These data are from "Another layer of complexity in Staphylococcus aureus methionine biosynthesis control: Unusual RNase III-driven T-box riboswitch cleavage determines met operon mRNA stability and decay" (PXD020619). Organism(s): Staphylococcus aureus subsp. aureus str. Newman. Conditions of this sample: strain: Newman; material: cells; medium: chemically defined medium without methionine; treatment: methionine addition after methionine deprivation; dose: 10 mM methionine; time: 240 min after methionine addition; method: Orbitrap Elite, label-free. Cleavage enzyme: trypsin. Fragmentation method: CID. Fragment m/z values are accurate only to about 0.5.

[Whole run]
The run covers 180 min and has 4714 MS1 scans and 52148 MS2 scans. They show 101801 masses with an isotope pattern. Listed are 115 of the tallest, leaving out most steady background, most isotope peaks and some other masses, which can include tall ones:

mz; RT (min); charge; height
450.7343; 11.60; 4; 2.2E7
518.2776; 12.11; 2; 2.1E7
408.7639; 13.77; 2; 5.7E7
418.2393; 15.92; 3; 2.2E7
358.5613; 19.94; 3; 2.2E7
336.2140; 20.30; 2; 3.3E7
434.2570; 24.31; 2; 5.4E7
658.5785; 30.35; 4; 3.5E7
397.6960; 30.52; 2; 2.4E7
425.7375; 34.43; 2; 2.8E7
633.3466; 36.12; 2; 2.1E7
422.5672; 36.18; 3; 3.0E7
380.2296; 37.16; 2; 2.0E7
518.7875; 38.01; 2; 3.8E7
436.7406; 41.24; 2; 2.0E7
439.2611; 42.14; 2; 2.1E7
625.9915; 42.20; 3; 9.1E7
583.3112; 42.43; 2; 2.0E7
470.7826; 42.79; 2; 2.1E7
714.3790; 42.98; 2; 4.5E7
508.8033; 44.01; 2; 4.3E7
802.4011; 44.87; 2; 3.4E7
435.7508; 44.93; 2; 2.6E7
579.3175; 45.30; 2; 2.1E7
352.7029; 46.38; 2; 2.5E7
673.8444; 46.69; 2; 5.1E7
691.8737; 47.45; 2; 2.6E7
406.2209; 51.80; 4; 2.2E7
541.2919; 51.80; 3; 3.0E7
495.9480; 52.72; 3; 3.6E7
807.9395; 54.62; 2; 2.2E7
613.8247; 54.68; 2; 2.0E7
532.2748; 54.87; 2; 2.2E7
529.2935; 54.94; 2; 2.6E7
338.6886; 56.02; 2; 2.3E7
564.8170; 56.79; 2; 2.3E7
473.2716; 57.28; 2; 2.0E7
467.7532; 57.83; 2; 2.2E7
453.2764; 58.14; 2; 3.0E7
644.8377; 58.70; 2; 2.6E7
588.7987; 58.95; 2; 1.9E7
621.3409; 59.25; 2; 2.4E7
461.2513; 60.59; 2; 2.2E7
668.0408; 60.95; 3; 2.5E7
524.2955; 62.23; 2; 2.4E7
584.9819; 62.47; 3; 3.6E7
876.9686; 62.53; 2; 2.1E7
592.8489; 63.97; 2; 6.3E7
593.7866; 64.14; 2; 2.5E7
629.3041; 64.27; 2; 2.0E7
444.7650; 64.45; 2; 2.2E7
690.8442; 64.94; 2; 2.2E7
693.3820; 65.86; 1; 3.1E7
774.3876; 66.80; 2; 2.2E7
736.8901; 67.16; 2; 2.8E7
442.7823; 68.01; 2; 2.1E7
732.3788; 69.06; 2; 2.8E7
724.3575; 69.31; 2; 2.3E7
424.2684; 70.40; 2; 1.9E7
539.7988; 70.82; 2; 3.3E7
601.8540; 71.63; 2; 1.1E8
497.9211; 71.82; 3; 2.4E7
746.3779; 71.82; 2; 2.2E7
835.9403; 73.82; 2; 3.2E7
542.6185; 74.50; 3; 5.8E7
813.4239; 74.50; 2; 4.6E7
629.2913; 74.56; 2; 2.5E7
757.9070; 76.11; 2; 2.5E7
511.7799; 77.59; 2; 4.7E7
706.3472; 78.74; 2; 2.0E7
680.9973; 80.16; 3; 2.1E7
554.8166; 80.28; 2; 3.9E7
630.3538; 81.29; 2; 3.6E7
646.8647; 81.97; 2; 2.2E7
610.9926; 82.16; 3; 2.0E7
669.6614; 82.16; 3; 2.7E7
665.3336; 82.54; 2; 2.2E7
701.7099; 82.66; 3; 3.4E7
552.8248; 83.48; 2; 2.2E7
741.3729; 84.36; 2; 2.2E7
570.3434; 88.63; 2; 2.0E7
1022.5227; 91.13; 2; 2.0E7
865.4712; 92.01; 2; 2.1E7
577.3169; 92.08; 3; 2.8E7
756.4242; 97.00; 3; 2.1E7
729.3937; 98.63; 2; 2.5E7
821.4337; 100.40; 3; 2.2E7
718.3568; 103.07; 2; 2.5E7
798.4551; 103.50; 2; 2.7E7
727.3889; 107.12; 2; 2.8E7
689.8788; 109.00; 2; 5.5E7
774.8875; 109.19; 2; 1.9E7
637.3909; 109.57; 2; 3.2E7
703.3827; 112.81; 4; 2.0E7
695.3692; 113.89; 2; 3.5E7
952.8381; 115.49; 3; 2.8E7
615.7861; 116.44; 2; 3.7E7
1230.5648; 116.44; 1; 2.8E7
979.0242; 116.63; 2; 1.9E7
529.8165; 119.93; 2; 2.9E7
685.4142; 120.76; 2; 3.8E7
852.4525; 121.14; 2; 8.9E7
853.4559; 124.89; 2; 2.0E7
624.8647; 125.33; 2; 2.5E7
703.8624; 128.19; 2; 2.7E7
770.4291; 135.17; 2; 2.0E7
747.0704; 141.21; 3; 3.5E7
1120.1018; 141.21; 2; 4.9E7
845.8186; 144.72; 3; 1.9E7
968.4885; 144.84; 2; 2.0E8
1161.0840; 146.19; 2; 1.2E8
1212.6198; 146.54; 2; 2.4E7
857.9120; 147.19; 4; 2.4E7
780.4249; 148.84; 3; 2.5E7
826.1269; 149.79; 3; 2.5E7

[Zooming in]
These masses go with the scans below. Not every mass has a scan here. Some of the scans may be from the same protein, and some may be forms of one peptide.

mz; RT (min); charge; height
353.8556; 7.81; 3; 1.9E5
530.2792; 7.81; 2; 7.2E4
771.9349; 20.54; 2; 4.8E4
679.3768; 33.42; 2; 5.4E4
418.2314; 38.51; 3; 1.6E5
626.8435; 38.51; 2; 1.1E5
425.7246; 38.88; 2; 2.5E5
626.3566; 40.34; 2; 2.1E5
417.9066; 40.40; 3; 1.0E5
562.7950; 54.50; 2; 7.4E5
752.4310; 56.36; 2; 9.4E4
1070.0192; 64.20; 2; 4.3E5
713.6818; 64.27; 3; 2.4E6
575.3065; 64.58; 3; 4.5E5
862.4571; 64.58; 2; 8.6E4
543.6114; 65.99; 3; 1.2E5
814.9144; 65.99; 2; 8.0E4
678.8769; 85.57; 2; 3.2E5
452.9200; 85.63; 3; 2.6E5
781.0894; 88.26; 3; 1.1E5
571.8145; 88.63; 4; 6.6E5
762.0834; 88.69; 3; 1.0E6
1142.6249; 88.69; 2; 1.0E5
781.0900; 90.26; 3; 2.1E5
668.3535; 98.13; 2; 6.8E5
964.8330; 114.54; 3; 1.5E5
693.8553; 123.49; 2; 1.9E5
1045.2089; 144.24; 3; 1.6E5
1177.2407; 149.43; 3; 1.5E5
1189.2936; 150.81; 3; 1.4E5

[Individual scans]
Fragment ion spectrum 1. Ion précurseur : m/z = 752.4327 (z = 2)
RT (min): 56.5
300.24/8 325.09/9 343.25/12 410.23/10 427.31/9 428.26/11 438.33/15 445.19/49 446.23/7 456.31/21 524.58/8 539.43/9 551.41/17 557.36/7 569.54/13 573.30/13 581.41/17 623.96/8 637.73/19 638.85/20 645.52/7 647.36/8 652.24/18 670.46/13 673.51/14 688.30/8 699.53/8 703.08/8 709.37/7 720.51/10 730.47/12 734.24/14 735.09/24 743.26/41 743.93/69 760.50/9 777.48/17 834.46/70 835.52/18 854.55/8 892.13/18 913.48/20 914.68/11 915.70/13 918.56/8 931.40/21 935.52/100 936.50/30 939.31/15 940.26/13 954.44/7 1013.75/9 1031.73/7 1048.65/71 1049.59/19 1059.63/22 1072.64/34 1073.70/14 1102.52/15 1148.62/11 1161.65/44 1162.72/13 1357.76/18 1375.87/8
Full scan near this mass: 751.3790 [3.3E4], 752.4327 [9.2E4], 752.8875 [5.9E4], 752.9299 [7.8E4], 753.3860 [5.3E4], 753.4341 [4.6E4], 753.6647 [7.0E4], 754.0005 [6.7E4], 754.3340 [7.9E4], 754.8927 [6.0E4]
First choice: GTAILITGGFKPSNK
Chance of being right: 0.99
Peak labels: y4 (445.19) | y5 (573.30) | y6 (720.51) | y7 (777.48) | y8 (834.46) | y9 (935.52) | y10 (1048.65) | y11 (1161.65) | y11++ (581.41) | y13++ (673.51) | b4 (343.25) | b5 (456.31) | b7 (670.46) | b10 (931.40) | b11 (1059.63) | b14 (1357.76) | y4-H2O (427.31) | y9-NH3 (918.56) | b5-H2O (438.33) | b6-H2O (551.41) | b8-H2O (709.37) | b10-H2O (913.48) | a5 or y4-NH3 (428.26) | precursor-H2O++ (743.26) | y4 iso1 (446.23) | y8 iso1 (835.52) | b10-H2O iso1 (914.68) | y9 iso1 (936.50) | y10 iso1 (1049.59) | y11 iso1 (1162.72)

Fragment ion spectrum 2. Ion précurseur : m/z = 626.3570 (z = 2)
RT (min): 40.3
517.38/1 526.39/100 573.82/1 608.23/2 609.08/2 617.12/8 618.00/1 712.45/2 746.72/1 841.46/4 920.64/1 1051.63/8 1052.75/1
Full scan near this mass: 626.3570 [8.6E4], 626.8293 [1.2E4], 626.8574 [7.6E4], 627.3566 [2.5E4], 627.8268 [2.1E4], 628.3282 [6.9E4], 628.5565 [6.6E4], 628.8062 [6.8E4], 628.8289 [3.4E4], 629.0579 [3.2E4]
First choice: TVPIESHITVR
Chance of being right: 0.90
Peak labels: y6 (712.45) | y7 (841.46) | y9 (1051.63) | y9++ (526.39) | y9 iso1 (1052.75)

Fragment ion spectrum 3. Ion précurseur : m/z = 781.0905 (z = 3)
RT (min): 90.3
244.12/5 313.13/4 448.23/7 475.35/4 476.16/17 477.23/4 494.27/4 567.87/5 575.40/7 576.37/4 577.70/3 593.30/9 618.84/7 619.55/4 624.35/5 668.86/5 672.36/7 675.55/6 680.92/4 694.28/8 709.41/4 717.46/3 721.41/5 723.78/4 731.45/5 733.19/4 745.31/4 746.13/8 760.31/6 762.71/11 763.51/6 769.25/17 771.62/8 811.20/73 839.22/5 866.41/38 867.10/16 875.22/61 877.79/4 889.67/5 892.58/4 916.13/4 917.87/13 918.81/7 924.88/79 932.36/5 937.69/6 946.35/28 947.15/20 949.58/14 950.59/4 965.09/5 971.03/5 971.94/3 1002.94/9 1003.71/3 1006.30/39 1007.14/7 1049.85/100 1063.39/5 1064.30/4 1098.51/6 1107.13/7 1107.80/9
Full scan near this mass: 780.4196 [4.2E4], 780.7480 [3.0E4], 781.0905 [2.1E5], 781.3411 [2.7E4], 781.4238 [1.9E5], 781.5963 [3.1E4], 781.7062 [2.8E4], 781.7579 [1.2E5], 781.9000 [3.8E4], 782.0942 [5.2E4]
First choice: (+57.02)-ADSYVQPFEIGKPIVSHVVAK
Chance of being right: 0.75
Not ruled out: AD(+57.02)SYVQPFEIGKPIVSHVVAK [0.05]; something else [0.20]
Too few site-determining ions to place the modification firmly.
Peak labels (top candidate): y9 (949.58) | y11++ (567.87) | y14++ (762.71) | y15++ (811.20) | y16++ (875.22) | y17++ (924.88) | y18++ (1006.30) | y19++ (1049.85) | y20++ (1107.13) | b2 (244.12) | b4 (494.27) | b5 (593.30) | y19-H2O+++ (694.28) | b3-H2O (313.13) | b4-H2O (476.16) | b4-H2O iso1 (477.23) | y9 iso1 (950.59)

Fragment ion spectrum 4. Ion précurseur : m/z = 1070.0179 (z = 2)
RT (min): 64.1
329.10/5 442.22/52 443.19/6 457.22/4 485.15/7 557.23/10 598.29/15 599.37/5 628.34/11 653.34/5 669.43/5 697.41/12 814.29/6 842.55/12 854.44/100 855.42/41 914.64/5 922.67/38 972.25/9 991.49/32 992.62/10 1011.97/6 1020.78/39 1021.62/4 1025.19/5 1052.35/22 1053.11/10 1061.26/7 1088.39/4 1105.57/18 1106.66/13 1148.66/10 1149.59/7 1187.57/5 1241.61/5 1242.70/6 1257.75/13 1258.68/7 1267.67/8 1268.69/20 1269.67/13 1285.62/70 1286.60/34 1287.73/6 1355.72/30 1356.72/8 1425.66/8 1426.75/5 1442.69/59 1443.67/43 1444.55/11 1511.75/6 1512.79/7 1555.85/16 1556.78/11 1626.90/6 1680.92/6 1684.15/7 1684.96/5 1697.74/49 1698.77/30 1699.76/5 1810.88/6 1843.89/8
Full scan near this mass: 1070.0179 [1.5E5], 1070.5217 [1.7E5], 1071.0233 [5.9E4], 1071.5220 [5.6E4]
First choice: VPVC(+57.02)GAISSYNHPEADIGPR
Chance of being right: 0.99
Peak labels: y3 (329.10) | y4 (442.22) | y5 (557.23) | y6 (628.34) | y8 (854.44) | y9 (991.49) | y10 (1105.57) | y11 (1268.69) | y12 (1355.72) | y13 (1442.69) | y14 (1555.85) | y15 (1626.90) | y16++ (842.55) | y17 (1843.89) | y17++ (922.67) | y18++ (972.25) | y19++ (1020.78) | b7 (697.41) | b11 (1148.66) | b12 (1285.62) | b14 (1511.75) | b16 (1697.74) | b17 (1810.88) | y13-NH3 (1425.66) | b12-H2O (1267.67) | a5 (485.15) | a7 (669.43) | precursor-H2O++ (1061.26) | y4 iso1 (443.19) | y8 iso1 (855.42) | y9 iso1 (992.62) | y10 iso1 (1106.66) | b11 iso1 (1149.59) | y11 iso1 (1269.67) | b12 iso1 (1286.60) | y12 iso1 (1356.72) | y13-NH3 iso1 (1426.75) | y13 iso1 (1443.67) | b14 iso1 (1512.79) | y14 iso1 (1556.78) | b16 iso1 (1698.77)

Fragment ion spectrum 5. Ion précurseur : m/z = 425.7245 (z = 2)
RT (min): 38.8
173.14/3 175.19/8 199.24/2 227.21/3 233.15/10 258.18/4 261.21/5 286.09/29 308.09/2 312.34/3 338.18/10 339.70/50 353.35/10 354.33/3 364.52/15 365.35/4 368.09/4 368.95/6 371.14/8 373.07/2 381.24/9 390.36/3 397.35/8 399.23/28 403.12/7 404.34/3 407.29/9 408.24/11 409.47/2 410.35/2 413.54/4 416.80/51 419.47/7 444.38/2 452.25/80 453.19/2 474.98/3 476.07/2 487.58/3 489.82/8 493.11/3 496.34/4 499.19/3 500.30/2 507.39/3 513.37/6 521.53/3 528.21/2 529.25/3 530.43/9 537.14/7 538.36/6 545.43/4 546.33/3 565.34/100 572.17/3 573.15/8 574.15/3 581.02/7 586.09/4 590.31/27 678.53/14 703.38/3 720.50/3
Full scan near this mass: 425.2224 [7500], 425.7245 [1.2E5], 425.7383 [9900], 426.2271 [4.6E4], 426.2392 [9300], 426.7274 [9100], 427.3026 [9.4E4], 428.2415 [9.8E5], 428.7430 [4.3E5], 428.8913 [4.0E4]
First choice: GDIINYR
Chance of being right: 0.99
Peak labels: y1 (175.19) | y2 (338.18) | y3 (452.25) | y4 (565.34) | y5 (678.53) | y5++ (339.70) | y6++ (397.35) | b2 (173.14) | b3 (286.09) | b4 (399.23) | b5 (513.37) | b4-H2O (381.24) | b5-NH3 (496.34) | a3 (258.18) | precursor-H2O++ (416.80) | y3 iso1 (453.19)

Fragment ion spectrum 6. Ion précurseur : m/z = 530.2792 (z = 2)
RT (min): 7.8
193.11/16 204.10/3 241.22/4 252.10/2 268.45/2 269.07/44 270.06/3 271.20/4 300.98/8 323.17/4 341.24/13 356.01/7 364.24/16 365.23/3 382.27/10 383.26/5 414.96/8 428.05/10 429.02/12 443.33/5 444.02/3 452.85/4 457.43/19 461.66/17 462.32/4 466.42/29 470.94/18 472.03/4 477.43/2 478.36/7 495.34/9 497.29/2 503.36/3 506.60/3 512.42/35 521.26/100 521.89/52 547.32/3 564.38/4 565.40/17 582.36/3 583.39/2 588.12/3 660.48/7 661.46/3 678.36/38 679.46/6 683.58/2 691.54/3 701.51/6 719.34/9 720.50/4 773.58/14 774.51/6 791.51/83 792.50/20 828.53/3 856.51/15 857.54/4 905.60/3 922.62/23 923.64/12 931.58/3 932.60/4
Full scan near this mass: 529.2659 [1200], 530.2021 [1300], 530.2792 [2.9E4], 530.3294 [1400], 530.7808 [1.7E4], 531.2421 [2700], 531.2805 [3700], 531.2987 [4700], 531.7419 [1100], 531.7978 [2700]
First choice: HMILSHHGK
Chance of being right: 0.99
Peak labels: y2 (204.10) | y3 (341.24) | y4 (478.36) | y5 (565.40) | y6 (678.36) | y7 (791.51) | y8 (922.62) | y8++ (461.66) | b2 (269.07) | b3 (382.27) | b4 (495.34) | b5 (582.36) | b6 (719.34) | b7 (856.51) | b7++ (429.02) | b8++ (457.43) | y5-H2O (547.32) | y6-H2O (660.48) | y7-H2O (773.58) | y8-NH3 (905.60) | b3-H2O (364.24) | b5-H2O (564.38) | b6-H2O (701.51) | a2 (241.22) | a7 (828.53) | precursor-H2O++ (521.26) | y6 iso1 (679.46) | b6 iso1 (720.50) | y7 iso1 (792.50) | b7 iso1 (857.54) | y8 iso1 (923.64)

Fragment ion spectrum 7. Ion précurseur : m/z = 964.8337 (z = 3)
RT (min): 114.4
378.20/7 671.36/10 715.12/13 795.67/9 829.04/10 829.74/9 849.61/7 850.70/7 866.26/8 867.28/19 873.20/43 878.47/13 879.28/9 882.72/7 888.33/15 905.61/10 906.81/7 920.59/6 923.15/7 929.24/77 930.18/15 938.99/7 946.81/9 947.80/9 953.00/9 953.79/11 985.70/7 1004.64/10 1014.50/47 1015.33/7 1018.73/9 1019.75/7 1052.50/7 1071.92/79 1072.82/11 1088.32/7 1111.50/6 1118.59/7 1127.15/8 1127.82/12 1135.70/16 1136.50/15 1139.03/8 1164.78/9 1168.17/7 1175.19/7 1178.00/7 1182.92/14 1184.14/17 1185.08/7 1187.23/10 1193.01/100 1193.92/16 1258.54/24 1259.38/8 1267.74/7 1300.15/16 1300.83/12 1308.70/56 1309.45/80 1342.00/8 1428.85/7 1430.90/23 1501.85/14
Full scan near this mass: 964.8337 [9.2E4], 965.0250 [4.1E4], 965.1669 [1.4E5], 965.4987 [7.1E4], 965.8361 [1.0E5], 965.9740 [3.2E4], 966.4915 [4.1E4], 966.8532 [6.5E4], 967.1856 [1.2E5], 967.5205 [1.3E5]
First choice: YITMNQDGITVEVSPLLINHYGTVSK
Chance of being right: 0.99
Peak labels: y8 (905.61) | y9 (1018.73) | y12 (1342.00) | y12++ (671.36) | y13 (1428.85) | y15++ (829.04) | y16++ (878.47) | y17++ (929.24) | y19++ (1014.50) | y20++ (1071.92) | y21++ (1135.70) | y22++ (1193.01) | y22+++ (795.67) | y23++ (1258.54) | y24++ (1308.70) | b3 (378.20) | b7 (866.26) | y8-NH3 (888.33) | y13++ or y20+++ (715.12) | y9 iso1 (1019.75)

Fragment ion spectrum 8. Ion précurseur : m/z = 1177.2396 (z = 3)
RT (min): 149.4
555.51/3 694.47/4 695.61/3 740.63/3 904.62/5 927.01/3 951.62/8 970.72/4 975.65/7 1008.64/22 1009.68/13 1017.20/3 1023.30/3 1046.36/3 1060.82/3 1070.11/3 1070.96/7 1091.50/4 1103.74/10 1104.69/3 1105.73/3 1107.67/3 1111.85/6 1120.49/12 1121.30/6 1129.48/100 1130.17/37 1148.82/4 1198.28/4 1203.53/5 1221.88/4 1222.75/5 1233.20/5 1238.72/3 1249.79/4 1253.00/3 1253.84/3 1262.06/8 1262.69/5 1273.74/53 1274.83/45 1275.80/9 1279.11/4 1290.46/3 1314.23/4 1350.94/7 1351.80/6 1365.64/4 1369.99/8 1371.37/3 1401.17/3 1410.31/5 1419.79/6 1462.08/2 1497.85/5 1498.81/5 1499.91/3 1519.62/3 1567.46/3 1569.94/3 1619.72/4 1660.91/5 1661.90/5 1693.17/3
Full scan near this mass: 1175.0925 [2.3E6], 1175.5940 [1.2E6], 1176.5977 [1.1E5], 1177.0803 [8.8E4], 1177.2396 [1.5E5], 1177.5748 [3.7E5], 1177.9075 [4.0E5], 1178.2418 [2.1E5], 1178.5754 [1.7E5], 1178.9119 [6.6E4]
First choice: KEDFAEALAQAVPDGIDVYFENVGGTVGDEVFK
Chance of being right: 0.90
Peak labels: y6 (694.47) | y9 (951.62) | y10 (1008.64) | y11 (1107.67) | y12 (1221.88) | y13 (1350.94) | y14 (1497.85) | y15 (1660.91) | y19++ (1023.30) | y21++ (1129.48) | b8 (904.62) | b9 (975.65) | b10 (1103.74) | b12 (1273.74) | b19++ (1017.20) | y21-H2O++ or y21-NH3++ (1120.49) | y10 iso1 (1009.68) | b10 iso1 (1104.69) | b12 iso1 (1274.83) | y13 iso1 (1351.80) | y14 iso1 (1498.81) | y15 iso1 (1661.90)

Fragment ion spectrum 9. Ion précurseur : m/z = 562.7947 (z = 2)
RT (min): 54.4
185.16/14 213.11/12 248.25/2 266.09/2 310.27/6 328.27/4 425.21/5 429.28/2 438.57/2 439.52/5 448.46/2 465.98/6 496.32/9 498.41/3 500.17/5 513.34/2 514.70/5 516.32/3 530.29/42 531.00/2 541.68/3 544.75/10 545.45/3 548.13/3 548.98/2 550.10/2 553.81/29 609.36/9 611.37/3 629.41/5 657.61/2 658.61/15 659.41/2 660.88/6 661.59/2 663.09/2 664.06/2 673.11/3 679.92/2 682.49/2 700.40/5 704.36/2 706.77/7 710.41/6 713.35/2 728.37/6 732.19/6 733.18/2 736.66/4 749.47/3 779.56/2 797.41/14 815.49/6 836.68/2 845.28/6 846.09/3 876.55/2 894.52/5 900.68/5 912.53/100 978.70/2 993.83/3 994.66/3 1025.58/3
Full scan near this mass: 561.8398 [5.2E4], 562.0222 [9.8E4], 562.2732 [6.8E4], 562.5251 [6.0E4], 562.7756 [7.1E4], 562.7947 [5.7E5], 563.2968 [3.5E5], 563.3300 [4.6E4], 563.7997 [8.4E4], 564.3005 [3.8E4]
First choice: VIDSTLADYK
Chance of being right: 0.99
Peak labels: y3 (425.21) | y4 (496.32) | y5 (609.36) | y6 (710.41) | y7 (797.41) | y8 (912.53) | y9 (1025.58) | y9++ (513.34) | b2 (213.11) | b3 (328.27) | b5 (516.32) | b6 (629.41) | b7 (700.40) | b8 (815.49) | y8-H2O (894.52) | b6-H2O (611.37) | b7-H2O (682.49) | a2 (185.16) | precursor-H2O++ (553.81)

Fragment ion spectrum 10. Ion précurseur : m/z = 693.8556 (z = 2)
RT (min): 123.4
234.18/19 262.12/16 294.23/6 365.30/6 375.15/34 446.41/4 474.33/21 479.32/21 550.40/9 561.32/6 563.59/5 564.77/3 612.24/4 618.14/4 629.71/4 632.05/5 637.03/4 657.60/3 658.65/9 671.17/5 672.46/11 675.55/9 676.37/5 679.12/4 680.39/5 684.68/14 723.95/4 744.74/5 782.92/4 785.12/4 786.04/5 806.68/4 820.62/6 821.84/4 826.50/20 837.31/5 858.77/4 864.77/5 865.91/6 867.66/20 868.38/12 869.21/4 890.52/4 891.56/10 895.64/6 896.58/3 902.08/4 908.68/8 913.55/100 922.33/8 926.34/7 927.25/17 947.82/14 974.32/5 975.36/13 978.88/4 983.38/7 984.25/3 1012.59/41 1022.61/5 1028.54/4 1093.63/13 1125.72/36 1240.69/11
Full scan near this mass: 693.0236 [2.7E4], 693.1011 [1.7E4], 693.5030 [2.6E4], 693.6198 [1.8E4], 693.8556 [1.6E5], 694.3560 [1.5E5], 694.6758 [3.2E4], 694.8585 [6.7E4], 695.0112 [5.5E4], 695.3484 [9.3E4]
First choice: (+57.02)-GFLVSEFANAFK
Chance of being right: 0.85
Not ruled out: something else [0.15]
Peak labels: y2 (294.23) | y3 (365.30) | y4 (479.32) | y5 (550.40) | y7 (826.50) | y8 (913.55) | y9 (1012.59) | y10 (1125.72) | y11++ (637.03) | b2 (262.12) | b3 (375.15) | b4 (474.33) | b5 (561.32) | b8 (908.68) | b9 (1022.61) | b10 (1093.63) | b11 (1240.69) | y6-NH3 (680.39) | b6-H2O (672.46) | b8-H2O (890.52) | a2 (234.18) | a4 (446.41)

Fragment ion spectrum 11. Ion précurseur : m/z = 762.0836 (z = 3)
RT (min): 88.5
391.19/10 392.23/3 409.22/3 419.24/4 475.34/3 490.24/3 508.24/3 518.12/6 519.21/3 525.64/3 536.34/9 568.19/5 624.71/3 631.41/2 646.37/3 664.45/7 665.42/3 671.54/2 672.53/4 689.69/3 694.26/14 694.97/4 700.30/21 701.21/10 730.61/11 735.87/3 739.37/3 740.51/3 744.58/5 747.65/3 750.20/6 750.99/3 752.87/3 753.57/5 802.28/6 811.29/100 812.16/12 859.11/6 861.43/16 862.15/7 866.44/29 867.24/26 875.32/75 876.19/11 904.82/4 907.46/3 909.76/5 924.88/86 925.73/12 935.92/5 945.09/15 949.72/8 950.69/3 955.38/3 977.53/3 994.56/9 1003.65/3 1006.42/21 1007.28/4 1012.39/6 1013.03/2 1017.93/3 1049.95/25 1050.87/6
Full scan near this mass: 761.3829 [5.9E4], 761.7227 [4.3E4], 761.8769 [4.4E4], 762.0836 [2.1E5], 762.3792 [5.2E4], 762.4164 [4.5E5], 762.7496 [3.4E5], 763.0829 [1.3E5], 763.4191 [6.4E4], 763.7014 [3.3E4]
First choice: ADSYVQPFEIGKPIVSHVVAK
Chance of being right: 0.99
Peak labels: y9 (949.72) | y15++ (811.29) | y16++ (875.32) | y17++ (924.88) | y18++ (1006.42) | y19++ (1049.95) | y19+++ (700.30) | b5 (536.34) | b6 (664.45) | b4-H2O (419.24) | b6-H2O (646.37) | b16++ or y16-H2O++ (866.44) | b6 iso1 (665.42) | y9 iso1 (950.69)

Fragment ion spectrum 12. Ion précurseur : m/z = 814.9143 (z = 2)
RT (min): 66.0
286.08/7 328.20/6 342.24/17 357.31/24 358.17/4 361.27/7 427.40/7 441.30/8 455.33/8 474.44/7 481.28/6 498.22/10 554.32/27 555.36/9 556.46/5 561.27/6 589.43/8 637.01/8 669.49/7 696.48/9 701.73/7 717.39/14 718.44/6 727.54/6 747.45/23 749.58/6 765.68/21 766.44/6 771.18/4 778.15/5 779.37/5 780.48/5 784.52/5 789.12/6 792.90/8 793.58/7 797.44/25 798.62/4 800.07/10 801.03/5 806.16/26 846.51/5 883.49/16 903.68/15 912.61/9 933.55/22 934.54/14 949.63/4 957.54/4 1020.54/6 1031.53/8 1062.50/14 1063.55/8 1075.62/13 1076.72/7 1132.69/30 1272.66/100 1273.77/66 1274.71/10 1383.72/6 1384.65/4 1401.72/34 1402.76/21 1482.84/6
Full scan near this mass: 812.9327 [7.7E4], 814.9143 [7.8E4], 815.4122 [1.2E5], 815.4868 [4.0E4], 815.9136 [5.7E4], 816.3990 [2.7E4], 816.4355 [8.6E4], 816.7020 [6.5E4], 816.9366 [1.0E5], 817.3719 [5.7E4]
First choice: VKEPLESEYPYFK
Chance of being right: 0.99
Peak labels: y4 (554.32) | y5 (717.39) | y6 (846.51) | y7 (933.55) | y8 (1062.50) | y10 (1272.66) | y10++ (637.01) | y11 (1401.72) | y12++ (765.68) | b3 (357.31) | b6 (696.48) | b8 (912.61) | b9 (1075.62) | b12 (1482.84) | y11-H2O (1383.72) | precursor-H2O++ (806.16) | b3 iso1 (358.17) | y4 iso1 (555.36) | y5 iso1 (718.44) | y7 iso1 (934.54) | y8 iso1 (1063.55) | b9 iso1 (1076.72) | y10 iso1 (1273.77) | y11 iso1 (1402.76)

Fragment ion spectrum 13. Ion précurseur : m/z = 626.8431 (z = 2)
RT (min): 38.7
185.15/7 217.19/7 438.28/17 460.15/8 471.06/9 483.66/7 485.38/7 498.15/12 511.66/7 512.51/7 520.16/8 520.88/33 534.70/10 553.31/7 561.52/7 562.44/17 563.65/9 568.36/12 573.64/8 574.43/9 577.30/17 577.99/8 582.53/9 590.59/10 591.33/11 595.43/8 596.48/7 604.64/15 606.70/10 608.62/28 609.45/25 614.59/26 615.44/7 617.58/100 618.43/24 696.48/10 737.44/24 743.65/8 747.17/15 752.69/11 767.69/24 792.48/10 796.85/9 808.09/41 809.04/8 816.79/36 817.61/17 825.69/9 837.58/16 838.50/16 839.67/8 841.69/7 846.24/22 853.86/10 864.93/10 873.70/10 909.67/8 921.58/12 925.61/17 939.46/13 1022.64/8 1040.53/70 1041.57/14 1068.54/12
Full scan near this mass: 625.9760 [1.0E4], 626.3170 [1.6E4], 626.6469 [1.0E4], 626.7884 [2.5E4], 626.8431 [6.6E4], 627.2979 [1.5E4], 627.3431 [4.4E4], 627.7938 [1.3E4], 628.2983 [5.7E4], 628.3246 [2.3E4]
Against scan 9, this peptide measures about 128.10 Da heavier. Moved by the same mass: scan 9's y3 to 553.31 (y4 here), y5 to 737.44 (y6 here), y6 to 838.50 (y7 here), y7 to 925.61 (y8 here), y8 to 1040.53 (y9 here).
First choice: VIDSTLADYKK
Chance of being right: 0.99
Peak labels: y3 (438.28) | y4 (553.31) | y6 (737.44) | y7 (838.50) | y8 (925.61) | y9 (1040.53) | y9++ (520.88) | y10++ (577.30) | y9-H2O (1022.64) | a2 (185.15) | precursor-H2O++ (617.58) | y7 iso1 (839.67) | y9 iso1 (1041.57)

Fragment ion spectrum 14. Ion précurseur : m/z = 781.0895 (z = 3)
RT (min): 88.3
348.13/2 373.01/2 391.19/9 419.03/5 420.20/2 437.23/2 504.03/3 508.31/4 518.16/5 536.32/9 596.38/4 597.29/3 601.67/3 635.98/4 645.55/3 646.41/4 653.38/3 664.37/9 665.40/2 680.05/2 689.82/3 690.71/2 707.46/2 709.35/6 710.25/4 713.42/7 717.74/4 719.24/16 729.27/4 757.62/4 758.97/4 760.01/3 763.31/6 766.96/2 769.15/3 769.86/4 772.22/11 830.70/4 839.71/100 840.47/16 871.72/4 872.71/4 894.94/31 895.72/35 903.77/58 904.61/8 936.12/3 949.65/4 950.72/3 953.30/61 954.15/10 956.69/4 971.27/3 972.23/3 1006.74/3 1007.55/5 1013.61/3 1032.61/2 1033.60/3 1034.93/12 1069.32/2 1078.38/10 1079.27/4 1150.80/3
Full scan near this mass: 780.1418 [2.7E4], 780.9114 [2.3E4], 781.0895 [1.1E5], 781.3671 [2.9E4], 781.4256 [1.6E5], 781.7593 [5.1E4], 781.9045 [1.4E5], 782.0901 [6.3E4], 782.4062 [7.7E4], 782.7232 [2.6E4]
First choice: unknown

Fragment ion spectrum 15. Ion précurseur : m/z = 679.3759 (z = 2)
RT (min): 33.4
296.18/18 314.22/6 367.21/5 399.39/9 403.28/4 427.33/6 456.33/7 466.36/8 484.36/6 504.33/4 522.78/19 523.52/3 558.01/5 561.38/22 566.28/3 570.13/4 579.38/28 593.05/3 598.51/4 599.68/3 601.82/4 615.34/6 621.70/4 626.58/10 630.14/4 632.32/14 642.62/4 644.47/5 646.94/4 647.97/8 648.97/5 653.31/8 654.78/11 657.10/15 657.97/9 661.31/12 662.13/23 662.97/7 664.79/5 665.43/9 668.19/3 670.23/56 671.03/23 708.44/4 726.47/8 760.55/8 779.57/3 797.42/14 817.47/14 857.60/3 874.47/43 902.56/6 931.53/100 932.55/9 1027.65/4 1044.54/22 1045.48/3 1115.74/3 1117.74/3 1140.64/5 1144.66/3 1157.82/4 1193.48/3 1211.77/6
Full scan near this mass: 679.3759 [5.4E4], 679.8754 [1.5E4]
First choice: VTIIGGGQAGTNAAK
Chance of being right: 0.99
Peak labels: y4 (403.28) | y5 (504.33) | y6 (561.38) | y7 (632.32) | y8 (760.55) | y9 (817.47) | y10 (874.47) | y11 (931.53) | y12 (1044.54) | y12++ (522.78) | y13 (1157.82) | y13++ (579.38) | b3 (314.22) | b4 (427.33) | b5 (484.36) | b7 (598.51) | b8 (726.47) | b9 (797.42) | b14 (1211.77) | y7-NH3 (615.34) | y12-NH3 (1027.65) | b3-H2O (296.18) | b5-H2O (466.36) | b8-H2O (708.44) | b9-H2O (779.57) | a4 (399.39) | a5 (456.33) | precursor-H2O++ (670.23) | y11 iso1 (932.55) | y12 iso1 (1045.48)

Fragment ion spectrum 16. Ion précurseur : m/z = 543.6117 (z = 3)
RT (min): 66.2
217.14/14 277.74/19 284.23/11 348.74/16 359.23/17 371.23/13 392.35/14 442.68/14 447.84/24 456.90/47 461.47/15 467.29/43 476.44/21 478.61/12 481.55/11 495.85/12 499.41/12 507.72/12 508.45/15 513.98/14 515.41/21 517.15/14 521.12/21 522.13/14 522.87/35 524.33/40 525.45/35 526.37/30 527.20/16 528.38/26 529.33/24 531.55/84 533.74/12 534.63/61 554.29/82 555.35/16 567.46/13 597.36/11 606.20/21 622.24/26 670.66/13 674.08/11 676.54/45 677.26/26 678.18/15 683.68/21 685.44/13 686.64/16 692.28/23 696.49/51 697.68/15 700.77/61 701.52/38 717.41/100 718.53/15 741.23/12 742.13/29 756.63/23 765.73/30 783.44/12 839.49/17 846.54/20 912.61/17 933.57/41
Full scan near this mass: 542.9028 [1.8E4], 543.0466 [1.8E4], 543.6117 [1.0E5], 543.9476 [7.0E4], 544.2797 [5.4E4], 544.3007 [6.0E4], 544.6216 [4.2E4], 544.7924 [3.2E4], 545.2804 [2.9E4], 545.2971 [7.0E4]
Same neutral mass as scan 12, in a different charge state and at about the same time. Recurring here: scan 12's b6, b8, y4, y5, y6, y7 and y12++.
First choice: VKEPLESEYPYFK
Chance of being right: 0.99
Peak labels: y4 (554.29) | y5 (717.41) | y6 (846.54) | y7 (933.57) | y7++ (467.29) | y8++ (531.55) | y12++ (765.73) | b5 (567.46) | b5++ (284.23) | b6 (696.49) | b6++ (348.74) | b7 (783.44) | b7++ (392.35) | b8 (912.61) | b8++ (456.90) | b12++ (742.13) | y4 iso1 (555.35) | b6 iso1 (697.68) | y5 iso1 (718.53)

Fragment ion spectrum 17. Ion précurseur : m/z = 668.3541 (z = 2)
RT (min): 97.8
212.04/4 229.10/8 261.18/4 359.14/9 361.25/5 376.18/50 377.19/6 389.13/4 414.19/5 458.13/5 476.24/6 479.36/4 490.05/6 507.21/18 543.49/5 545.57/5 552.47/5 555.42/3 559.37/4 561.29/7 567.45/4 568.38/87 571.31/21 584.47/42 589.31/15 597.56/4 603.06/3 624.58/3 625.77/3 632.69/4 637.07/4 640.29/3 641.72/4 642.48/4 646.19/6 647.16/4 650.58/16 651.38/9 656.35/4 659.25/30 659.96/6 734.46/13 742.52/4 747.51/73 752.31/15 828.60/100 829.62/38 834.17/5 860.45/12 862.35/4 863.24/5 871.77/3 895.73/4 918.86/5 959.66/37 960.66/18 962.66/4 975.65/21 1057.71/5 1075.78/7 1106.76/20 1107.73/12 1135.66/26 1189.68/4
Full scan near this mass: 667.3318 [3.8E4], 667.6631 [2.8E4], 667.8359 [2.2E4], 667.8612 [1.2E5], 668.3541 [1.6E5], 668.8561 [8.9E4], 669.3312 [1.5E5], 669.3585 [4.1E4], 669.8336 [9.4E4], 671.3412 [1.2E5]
First choice: SIC(+57.02)DIYPLLNK
Chance of being right: 0.99
Peak labels: y2 (261.18) | y5 (584.47) | y6 (747.51) | y7 (860.45) | y8 (975.65) | y9 (1135.66) | y9++ (568.38) | b3 (361.25) | b4 (476.24) | b5 (589.31) | b6 (752.31) | b8 (962.66) | b10 (1189.68) | y5-NH3 (567.45) | b5-H2O (571.31) | b6-H2O (734.46) | b9-H2O (1057.71) | a5 (561.29) | precursor-H2O++ (659.25)

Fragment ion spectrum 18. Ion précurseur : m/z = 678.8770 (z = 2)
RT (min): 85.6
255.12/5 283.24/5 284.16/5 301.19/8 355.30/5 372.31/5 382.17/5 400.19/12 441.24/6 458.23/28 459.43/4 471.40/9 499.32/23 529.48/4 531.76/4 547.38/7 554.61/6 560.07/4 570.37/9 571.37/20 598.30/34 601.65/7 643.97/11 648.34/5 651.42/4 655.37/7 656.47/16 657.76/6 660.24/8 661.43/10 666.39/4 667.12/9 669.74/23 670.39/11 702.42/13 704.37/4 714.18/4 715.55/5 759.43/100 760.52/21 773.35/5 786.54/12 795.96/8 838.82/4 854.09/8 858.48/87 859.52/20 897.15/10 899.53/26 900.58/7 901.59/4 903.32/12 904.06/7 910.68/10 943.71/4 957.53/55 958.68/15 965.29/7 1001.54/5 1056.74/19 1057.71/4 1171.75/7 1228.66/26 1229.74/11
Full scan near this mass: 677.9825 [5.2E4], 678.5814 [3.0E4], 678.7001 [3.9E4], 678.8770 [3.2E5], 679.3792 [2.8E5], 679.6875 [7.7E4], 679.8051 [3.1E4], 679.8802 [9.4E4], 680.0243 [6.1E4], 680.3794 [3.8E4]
First choice: KGDVVVGMLPWR
Chance of being right: 0.99
Peak labels: y3 (458.23) | y4 (571.37) | y5 (702.42) | y6 (759.43) | y7 (858.48) | y8 (957.53) | y9 (1056.74) | y10 (1171.75) | y11 (1228.66) | b3 (301.19) | b4 (400.19) | b5 (499.32) | b6 (598.30) | b7 (655.37) | b8 (786.54) | b9 (899.53) | y3-NH3 (441.24) | b3-H2O (283.24) | b4-H2O (382.17) | a4 (372.31) | a5 (471.40) | a6 (570.37) | precursor-H2O++ (669.74) | y3 iso1 (459.43) | y6 iso1 (760.52) | y7 iso1 (859.52) | b9 iso1 (900.58) | y8 iso1 (958.68) | y9 iso1 (1057.71) | y11 iso1 (1229.74)

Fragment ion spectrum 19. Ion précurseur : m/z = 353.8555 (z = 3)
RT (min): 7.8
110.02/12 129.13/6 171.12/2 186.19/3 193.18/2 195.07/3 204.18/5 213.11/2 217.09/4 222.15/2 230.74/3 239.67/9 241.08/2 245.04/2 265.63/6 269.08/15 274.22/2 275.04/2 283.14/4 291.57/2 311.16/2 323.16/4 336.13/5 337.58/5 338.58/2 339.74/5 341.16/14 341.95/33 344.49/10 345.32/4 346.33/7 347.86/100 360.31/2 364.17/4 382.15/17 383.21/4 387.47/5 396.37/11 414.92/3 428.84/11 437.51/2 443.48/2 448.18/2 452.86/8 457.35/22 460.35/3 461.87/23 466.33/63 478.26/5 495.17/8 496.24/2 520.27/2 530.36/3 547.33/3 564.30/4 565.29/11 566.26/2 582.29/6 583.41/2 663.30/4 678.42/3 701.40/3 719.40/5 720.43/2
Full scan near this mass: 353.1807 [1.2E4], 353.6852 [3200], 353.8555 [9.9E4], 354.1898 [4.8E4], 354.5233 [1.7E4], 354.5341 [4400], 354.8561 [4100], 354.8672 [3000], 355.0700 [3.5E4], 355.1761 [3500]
The same neutral mass as scan 6, at another charge and at about the same time. The peaks in common include that scan's b7++, b8++, y2, y3, y4, y5, y6 and y8++.
First choice: HMILSHHGK
Chance of being right: 0.99
Peak labels: y2 (204.18) | y3 (341.16) | y4 (478.26) | y4++ (239.67) | y5 (565.29) | y6 (678.42) | y6++ (339.74) | y7++ (396.37) | y8++ (461.87) | b2 (269.08) | b3 (382.15) | b4 (495.17) | b5 (582.29) | b6 (719.40) | b7++ (428.84) | b8++ (457.35) | y3-H2O (323.16) | y8-H2O++ (452.86) | b3-H2O (364.17) | b5-H2O (564.30) | a2 (241.08) | precursor-H2O+++ (347.86) | imm(H) (110.02) | b3 iso1 (383.21) | b4 iso1 (496.24) | y5 iso1 (566.26) | b5 iso1 (583.41) | b6 iso1 (720.43)

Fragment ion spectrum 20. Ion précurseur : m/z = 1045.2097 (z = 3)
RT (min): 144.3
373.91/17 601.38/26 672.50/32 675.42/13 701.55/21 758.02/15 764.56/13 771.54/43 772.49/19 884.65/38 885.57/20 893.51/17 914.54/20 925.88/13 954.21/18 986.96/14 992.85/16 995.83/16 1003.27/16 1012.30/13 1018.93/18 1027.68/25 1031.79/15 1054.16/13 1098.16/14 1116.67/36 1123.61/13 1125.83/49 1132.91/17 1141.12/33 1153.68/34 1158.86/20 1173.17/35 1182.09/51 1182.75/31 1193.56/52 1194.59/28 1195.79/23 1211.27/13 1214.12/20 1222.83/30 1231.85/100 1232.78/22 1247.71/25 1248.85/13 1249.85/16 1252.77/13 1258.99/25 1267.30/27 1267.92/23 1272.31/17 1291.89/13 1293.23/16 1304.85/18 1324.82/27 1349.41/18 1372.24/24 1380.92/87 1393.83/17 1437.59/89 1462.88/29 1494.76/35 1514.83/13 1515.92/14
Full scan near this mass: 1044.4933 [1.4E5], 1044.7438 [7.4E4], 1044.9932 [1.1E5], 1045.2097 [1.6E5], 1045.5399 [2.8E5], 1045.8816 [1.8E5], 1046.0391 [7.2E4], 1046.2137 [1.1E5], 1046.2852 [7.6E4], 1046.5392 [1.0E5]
First choice: VINFANEHDLPVLSSSYDTFLVANIINK
Chance of being right: 0.99
Peak labels: y5 (601.38) | y6 (672.50) | y7 (771.54) | y8 (884.65) | y9 (1031.79) | y11 (1247.71) | y27+++ (1012.30) | b10 (1153.68) | b12++ (675.42) | b13 (1462.88) | b20++ (1125.83) | b21++ (1182.09) | b22++ (1231.85) | b23++ (1267.30) | b25++ (1380.92) | b26++ (1437.59) | y12-NH3 (1393.83) | b20-H2O++ (1116.67) | b22-H2O++ (1222.83) | b21-H2O++ or y21++ (1173.17) | y7 iso1 (772.49) | y8 iso1 (885.57) | y11 iso1 (1248.85)

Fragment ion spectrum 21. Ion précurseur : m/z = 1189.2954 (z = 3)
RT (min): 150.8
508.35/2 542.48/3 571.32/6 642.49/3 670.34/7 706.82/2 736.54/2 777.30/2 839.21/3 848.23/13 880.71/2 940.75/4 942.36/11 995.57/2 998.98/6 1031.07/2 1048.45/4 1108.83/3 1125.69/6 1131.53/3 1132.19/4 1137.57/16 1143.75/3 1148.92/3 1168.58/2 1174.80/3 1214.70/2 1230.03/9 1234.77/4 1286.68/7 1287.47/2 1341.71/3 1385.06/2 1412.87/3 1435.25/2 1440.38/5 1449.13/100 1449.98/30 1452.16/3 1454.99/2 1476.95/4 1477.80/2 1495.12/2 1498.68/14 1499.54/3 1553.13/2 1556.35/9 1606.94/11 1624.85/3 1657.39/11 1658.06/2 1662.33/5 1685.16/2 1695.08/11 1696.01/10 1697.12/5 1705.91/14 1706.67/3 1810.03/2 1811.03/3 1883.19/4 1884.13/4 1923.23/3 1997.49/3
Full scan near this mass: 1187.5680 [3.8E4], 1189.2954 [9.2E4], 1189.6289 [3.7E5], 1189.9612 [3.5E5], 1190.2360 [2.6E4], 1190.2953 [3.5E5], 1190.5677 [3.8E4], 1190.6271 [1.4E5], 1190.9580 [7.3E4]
First choice: (+57.02)-VPTTDVPLDLYLSVLGMPGQTAYHGLLDIGQPK
Chance of being right: 0.65
Not ruled out: VPTTD(+57.02)VPLDLYLSVLGMPGQTAYHGLLDIGQPK [0.05]; something else [0.30]
Too few site-determining ions to place the modification firmly.
Peak labels (top candidate): y5 (542.48) | y9 (940.75) | y13 (1412.87) | y16 (1695.08) | y16++ (848.23) | y18 (1883.19) | y18++ (942.36) | y20++ (1048.45) | y23++ (1230.03) | y27++ (1449.13) | y28++ (1498.68) | y32+++ (1137.57) | b5 (571.32) | b6 (670.34) | b8 (880.71) | b9 (995.57) | b10 (1108.83) | a6 (642.49) | y16 iso1 (1696.01) | y18 iso1 (1884.13)

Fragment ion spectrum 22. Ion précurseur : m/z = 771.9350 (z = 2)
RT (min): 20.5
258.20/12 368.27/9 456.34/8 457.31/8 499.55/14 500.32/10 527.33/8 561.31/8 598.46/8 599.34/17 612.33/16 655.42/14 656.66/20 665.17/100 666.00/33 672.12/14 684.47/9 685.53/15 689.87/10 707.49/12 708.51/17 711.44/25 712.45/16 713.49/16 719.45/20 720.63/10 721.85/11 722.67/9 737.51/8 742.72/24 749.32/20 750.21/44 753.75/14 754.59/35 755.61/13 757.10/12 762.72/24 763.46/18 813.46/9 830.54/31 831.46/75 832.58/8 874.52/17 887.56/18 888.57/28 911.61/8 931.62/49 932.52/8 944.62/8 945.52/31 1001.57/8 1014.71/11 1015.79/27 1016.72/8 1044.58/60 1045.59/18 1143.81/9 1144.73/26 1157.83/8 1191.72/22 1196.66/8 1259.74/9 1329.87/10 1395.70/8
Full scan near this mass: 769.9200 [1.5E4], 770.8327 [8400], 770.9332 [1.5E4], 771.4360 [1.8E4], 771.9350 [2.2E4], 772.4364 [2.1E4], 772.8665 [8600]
Against scan 15, this peptide measures about 185.12 Da heavier. Shared peaks include scan 15's y6, y10, y11, y12 and y13. Shifted by that mass: scan 15's b3 to 499.55 (b5 here), b4 to 612.33 (b6 here), b8 to 911.61 (b10 here).
First choice: GKVTIIGGGQAGTNAAK
Chance of being right: 0.90
Peak labels: y6 (561.31) | y10 (874.52) | y11 (931.62) | y12 (1044.58) | y13 (1157.83) | b5 (499.55) | b6 (612.33) | b10 (911.61) | b10++ (456.34) | b4-H2O (368.27) | b8-H2O (708.51) | y11 iso1 (932.52) | y12 iso1 (1045.59)

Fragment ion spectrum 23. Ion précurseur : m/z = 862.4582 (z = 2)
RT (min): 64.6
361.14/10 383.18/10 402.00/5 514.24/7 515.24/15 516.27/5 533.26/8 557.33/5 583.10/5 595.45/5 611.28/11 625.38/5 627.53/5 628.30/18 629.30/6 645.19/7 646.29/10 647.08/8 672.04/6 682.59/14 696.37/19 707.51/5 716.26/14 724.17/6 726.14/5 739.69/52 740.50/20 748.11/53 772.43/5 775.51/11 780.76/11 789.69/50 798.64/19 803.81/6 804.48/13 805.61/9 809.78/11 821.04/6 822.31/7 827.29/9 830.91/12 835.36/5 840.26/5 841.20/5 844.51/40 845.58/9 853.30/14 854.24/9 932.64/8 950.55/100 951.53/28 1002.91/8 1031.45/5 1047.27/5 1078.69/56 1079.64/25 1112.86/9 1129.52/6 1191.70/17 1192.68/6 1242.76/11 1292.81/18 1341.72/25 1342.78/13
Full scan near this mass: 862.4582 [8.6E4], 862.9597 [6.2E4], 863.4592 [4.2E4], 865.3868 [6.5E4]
First choice: NDMATIKPEEIVHVK
Chance of being right: 0.99
Peak labels: y3 (383.18) | y5 (595.45) | y8 (950.55) | y9 (1078.69) | y10 (1191.70) | y11 (1292.81) | y12++ (682.59) | y13++ (748.11) | b3 (361.14) | b5 (533.26) | b6 (646.29) | b10 (1129.52) | b11 (1242.76) | b12 (1341.72) | b14++ (789.69) | y6-NH3 (707.51) | y8-H2O (932.64) | b5-H2O (515.24) | b6-H2O (628.30) | y8 iso1 (951.53) | y9 iso1 (1079.64) | y10 iso1 (1192.68) | b12 iso1 (1342.78)

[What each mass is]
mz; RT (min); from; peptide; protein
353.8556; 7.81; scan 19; HMILSHHGK; Cmp binding factor 1 (A0A0H3KHB0)
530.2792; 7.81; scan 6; HMILSHHGK; Cmp binding factor 1 (A0A0H3KHB0)
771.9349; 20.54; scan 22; GKVTIIGGGQAGTNAAK; ald2
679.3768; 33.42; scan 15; VTIIGGGQAGTNAAK; ald2
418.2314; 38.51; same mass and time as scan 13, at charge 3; VIDSTLADYKK; Uncharacterized protein (A0A0H3KI57)
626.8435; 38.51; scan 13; VIDSTLADYKK; Uncharacterized protein (A0A0H3KI57)
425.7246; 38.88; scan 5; GDIINYR; Cmp binding factor 1 (A0A0H3KHB0)
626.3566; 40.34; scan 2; TVPIESHITVR; CBS domain DNA-binding protein (A0A0H3KH07)
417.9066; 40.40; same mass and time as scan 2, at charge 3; TVPIESHITVR; CBS domain DNA-binding protein (A0A0H3KH07)
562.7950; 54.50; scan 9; VIDSTLADYK; Uncharacterized protein (A0A0H3KI57)
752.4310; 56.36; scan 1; GTAILITGGFKPSNK; CBS domain DNA-binding protein (A0A0H3KH07)
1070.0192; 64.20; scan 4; VPVC(+57.02)GAISSYNHPEADIGPR; Uncharacterized protein (A0A0H3KI57)
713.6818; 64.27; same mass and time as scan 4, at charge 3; VPVC(+57.02)GAISSYNHPEADIGPR; Uncharacterized protein (A0A0H3KI57)
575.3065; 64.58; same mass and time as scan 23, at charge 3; NDMATIKPEEIVHVK; Cmp binding factor 1 (A0A0H3KHB0)
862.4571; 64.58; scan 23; NDMATIKPEEIVHVK; Cmp binding factor 1 (A0A0H3KHB0)
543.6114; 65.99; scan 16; VKEPLESEYPYFK; ald2
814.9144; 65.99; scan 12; VKEPLESEYPYFK; ald2
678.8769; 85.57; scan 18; KGDVVVGMLPWR; Uncharacterized protein (A0A0H3KI57)
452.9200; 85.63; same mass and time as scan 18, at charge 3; KGDVVVGMLPWR; Uncharacterized protein (A0A0H3KI57)
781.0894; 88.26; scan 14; not assigned; -
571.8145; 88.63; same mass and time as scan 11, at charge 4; ADSYVQPFEIGKPIVSHVVAK; Uncharacterized protein (A0A0H3KI57)
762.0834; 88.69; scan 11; ADSYVQPFEIGKPIVSHVVAK; Uncharacterized protein (A0A0H3KI57)
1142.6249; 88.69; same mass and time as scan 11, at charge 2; ADSYVQPFEIGKPIVSHVVAK; Uncharacterized protein (A0A0H3KI57)
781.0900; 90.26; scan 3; (+57.02)-ADSYVQPFEIGKPIVSHVVAK (uncertain); Uncharacterized protein (A0A0H3KI57), if the peptide is right
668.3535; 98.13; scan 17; SIC(+57.02)DIYPLLNK; Cmp binding factor 1 (A0A0H3KHB0)
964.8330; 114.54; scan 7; YITMNQDGITVEVSPLLINHYGTVSK; CBS domain DNA-binding protein (A0A0H3KH07)
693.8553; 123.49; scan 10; (+57.02)-GFLVSEFANAFK; Uncharacterized protein (A0A0H3KI57)
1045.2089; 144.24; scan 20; VINFANEHDLPVLSSSYDTFLVANIINK; CBS domain DNA-binding protein (A0A0H3KH07)
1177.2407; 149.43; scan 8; KEDFAEALAQAVPDGIDVYFENVGGTVGDEVFK; Uncharacterized protein (A0A0H3KI57)
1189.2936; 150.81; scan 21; (+57.02)-VPTTDVPLDLYLSVLGMPGQTAYHGLLDIGQPK (uncertain); Uncharacterized protein (A0A0H3KI57), if the peptide is right

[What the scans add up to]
- Scans 1, 2, 7 and 20: 4 peptides of CBS domain DNA-binding protein (NWMN_1599, A0A0H3KH07). These scans cover residues 134-176, 325-350 and 385-395 of its 432 residues.
- Scans 4, 8, 9, 10, 11, 13 and 18: 7 peptides of Uncharacterized protein (NWMN_2091, A0A0H3KI57). These scans cover residues 56-98, 199-231, 239-258 and 272-283 of its 333 residues. Scans 3 and 21 may belong here too.
- Scans 5, 6, 17, 19 and 23: 4 peptides of Cmp binding factor 1 (NWMN_1734, A0A0H3KHB0). These scans cover residues 55-76, 172-182 and 244-252 of its 313 residues.
- Scans 12, 15, 16 and 22: 3 peptides of Alanine dehydrogenase 2 (ald2, Q99TF4). These scans cover residues 73-85 and 168-184 of its 372 residues.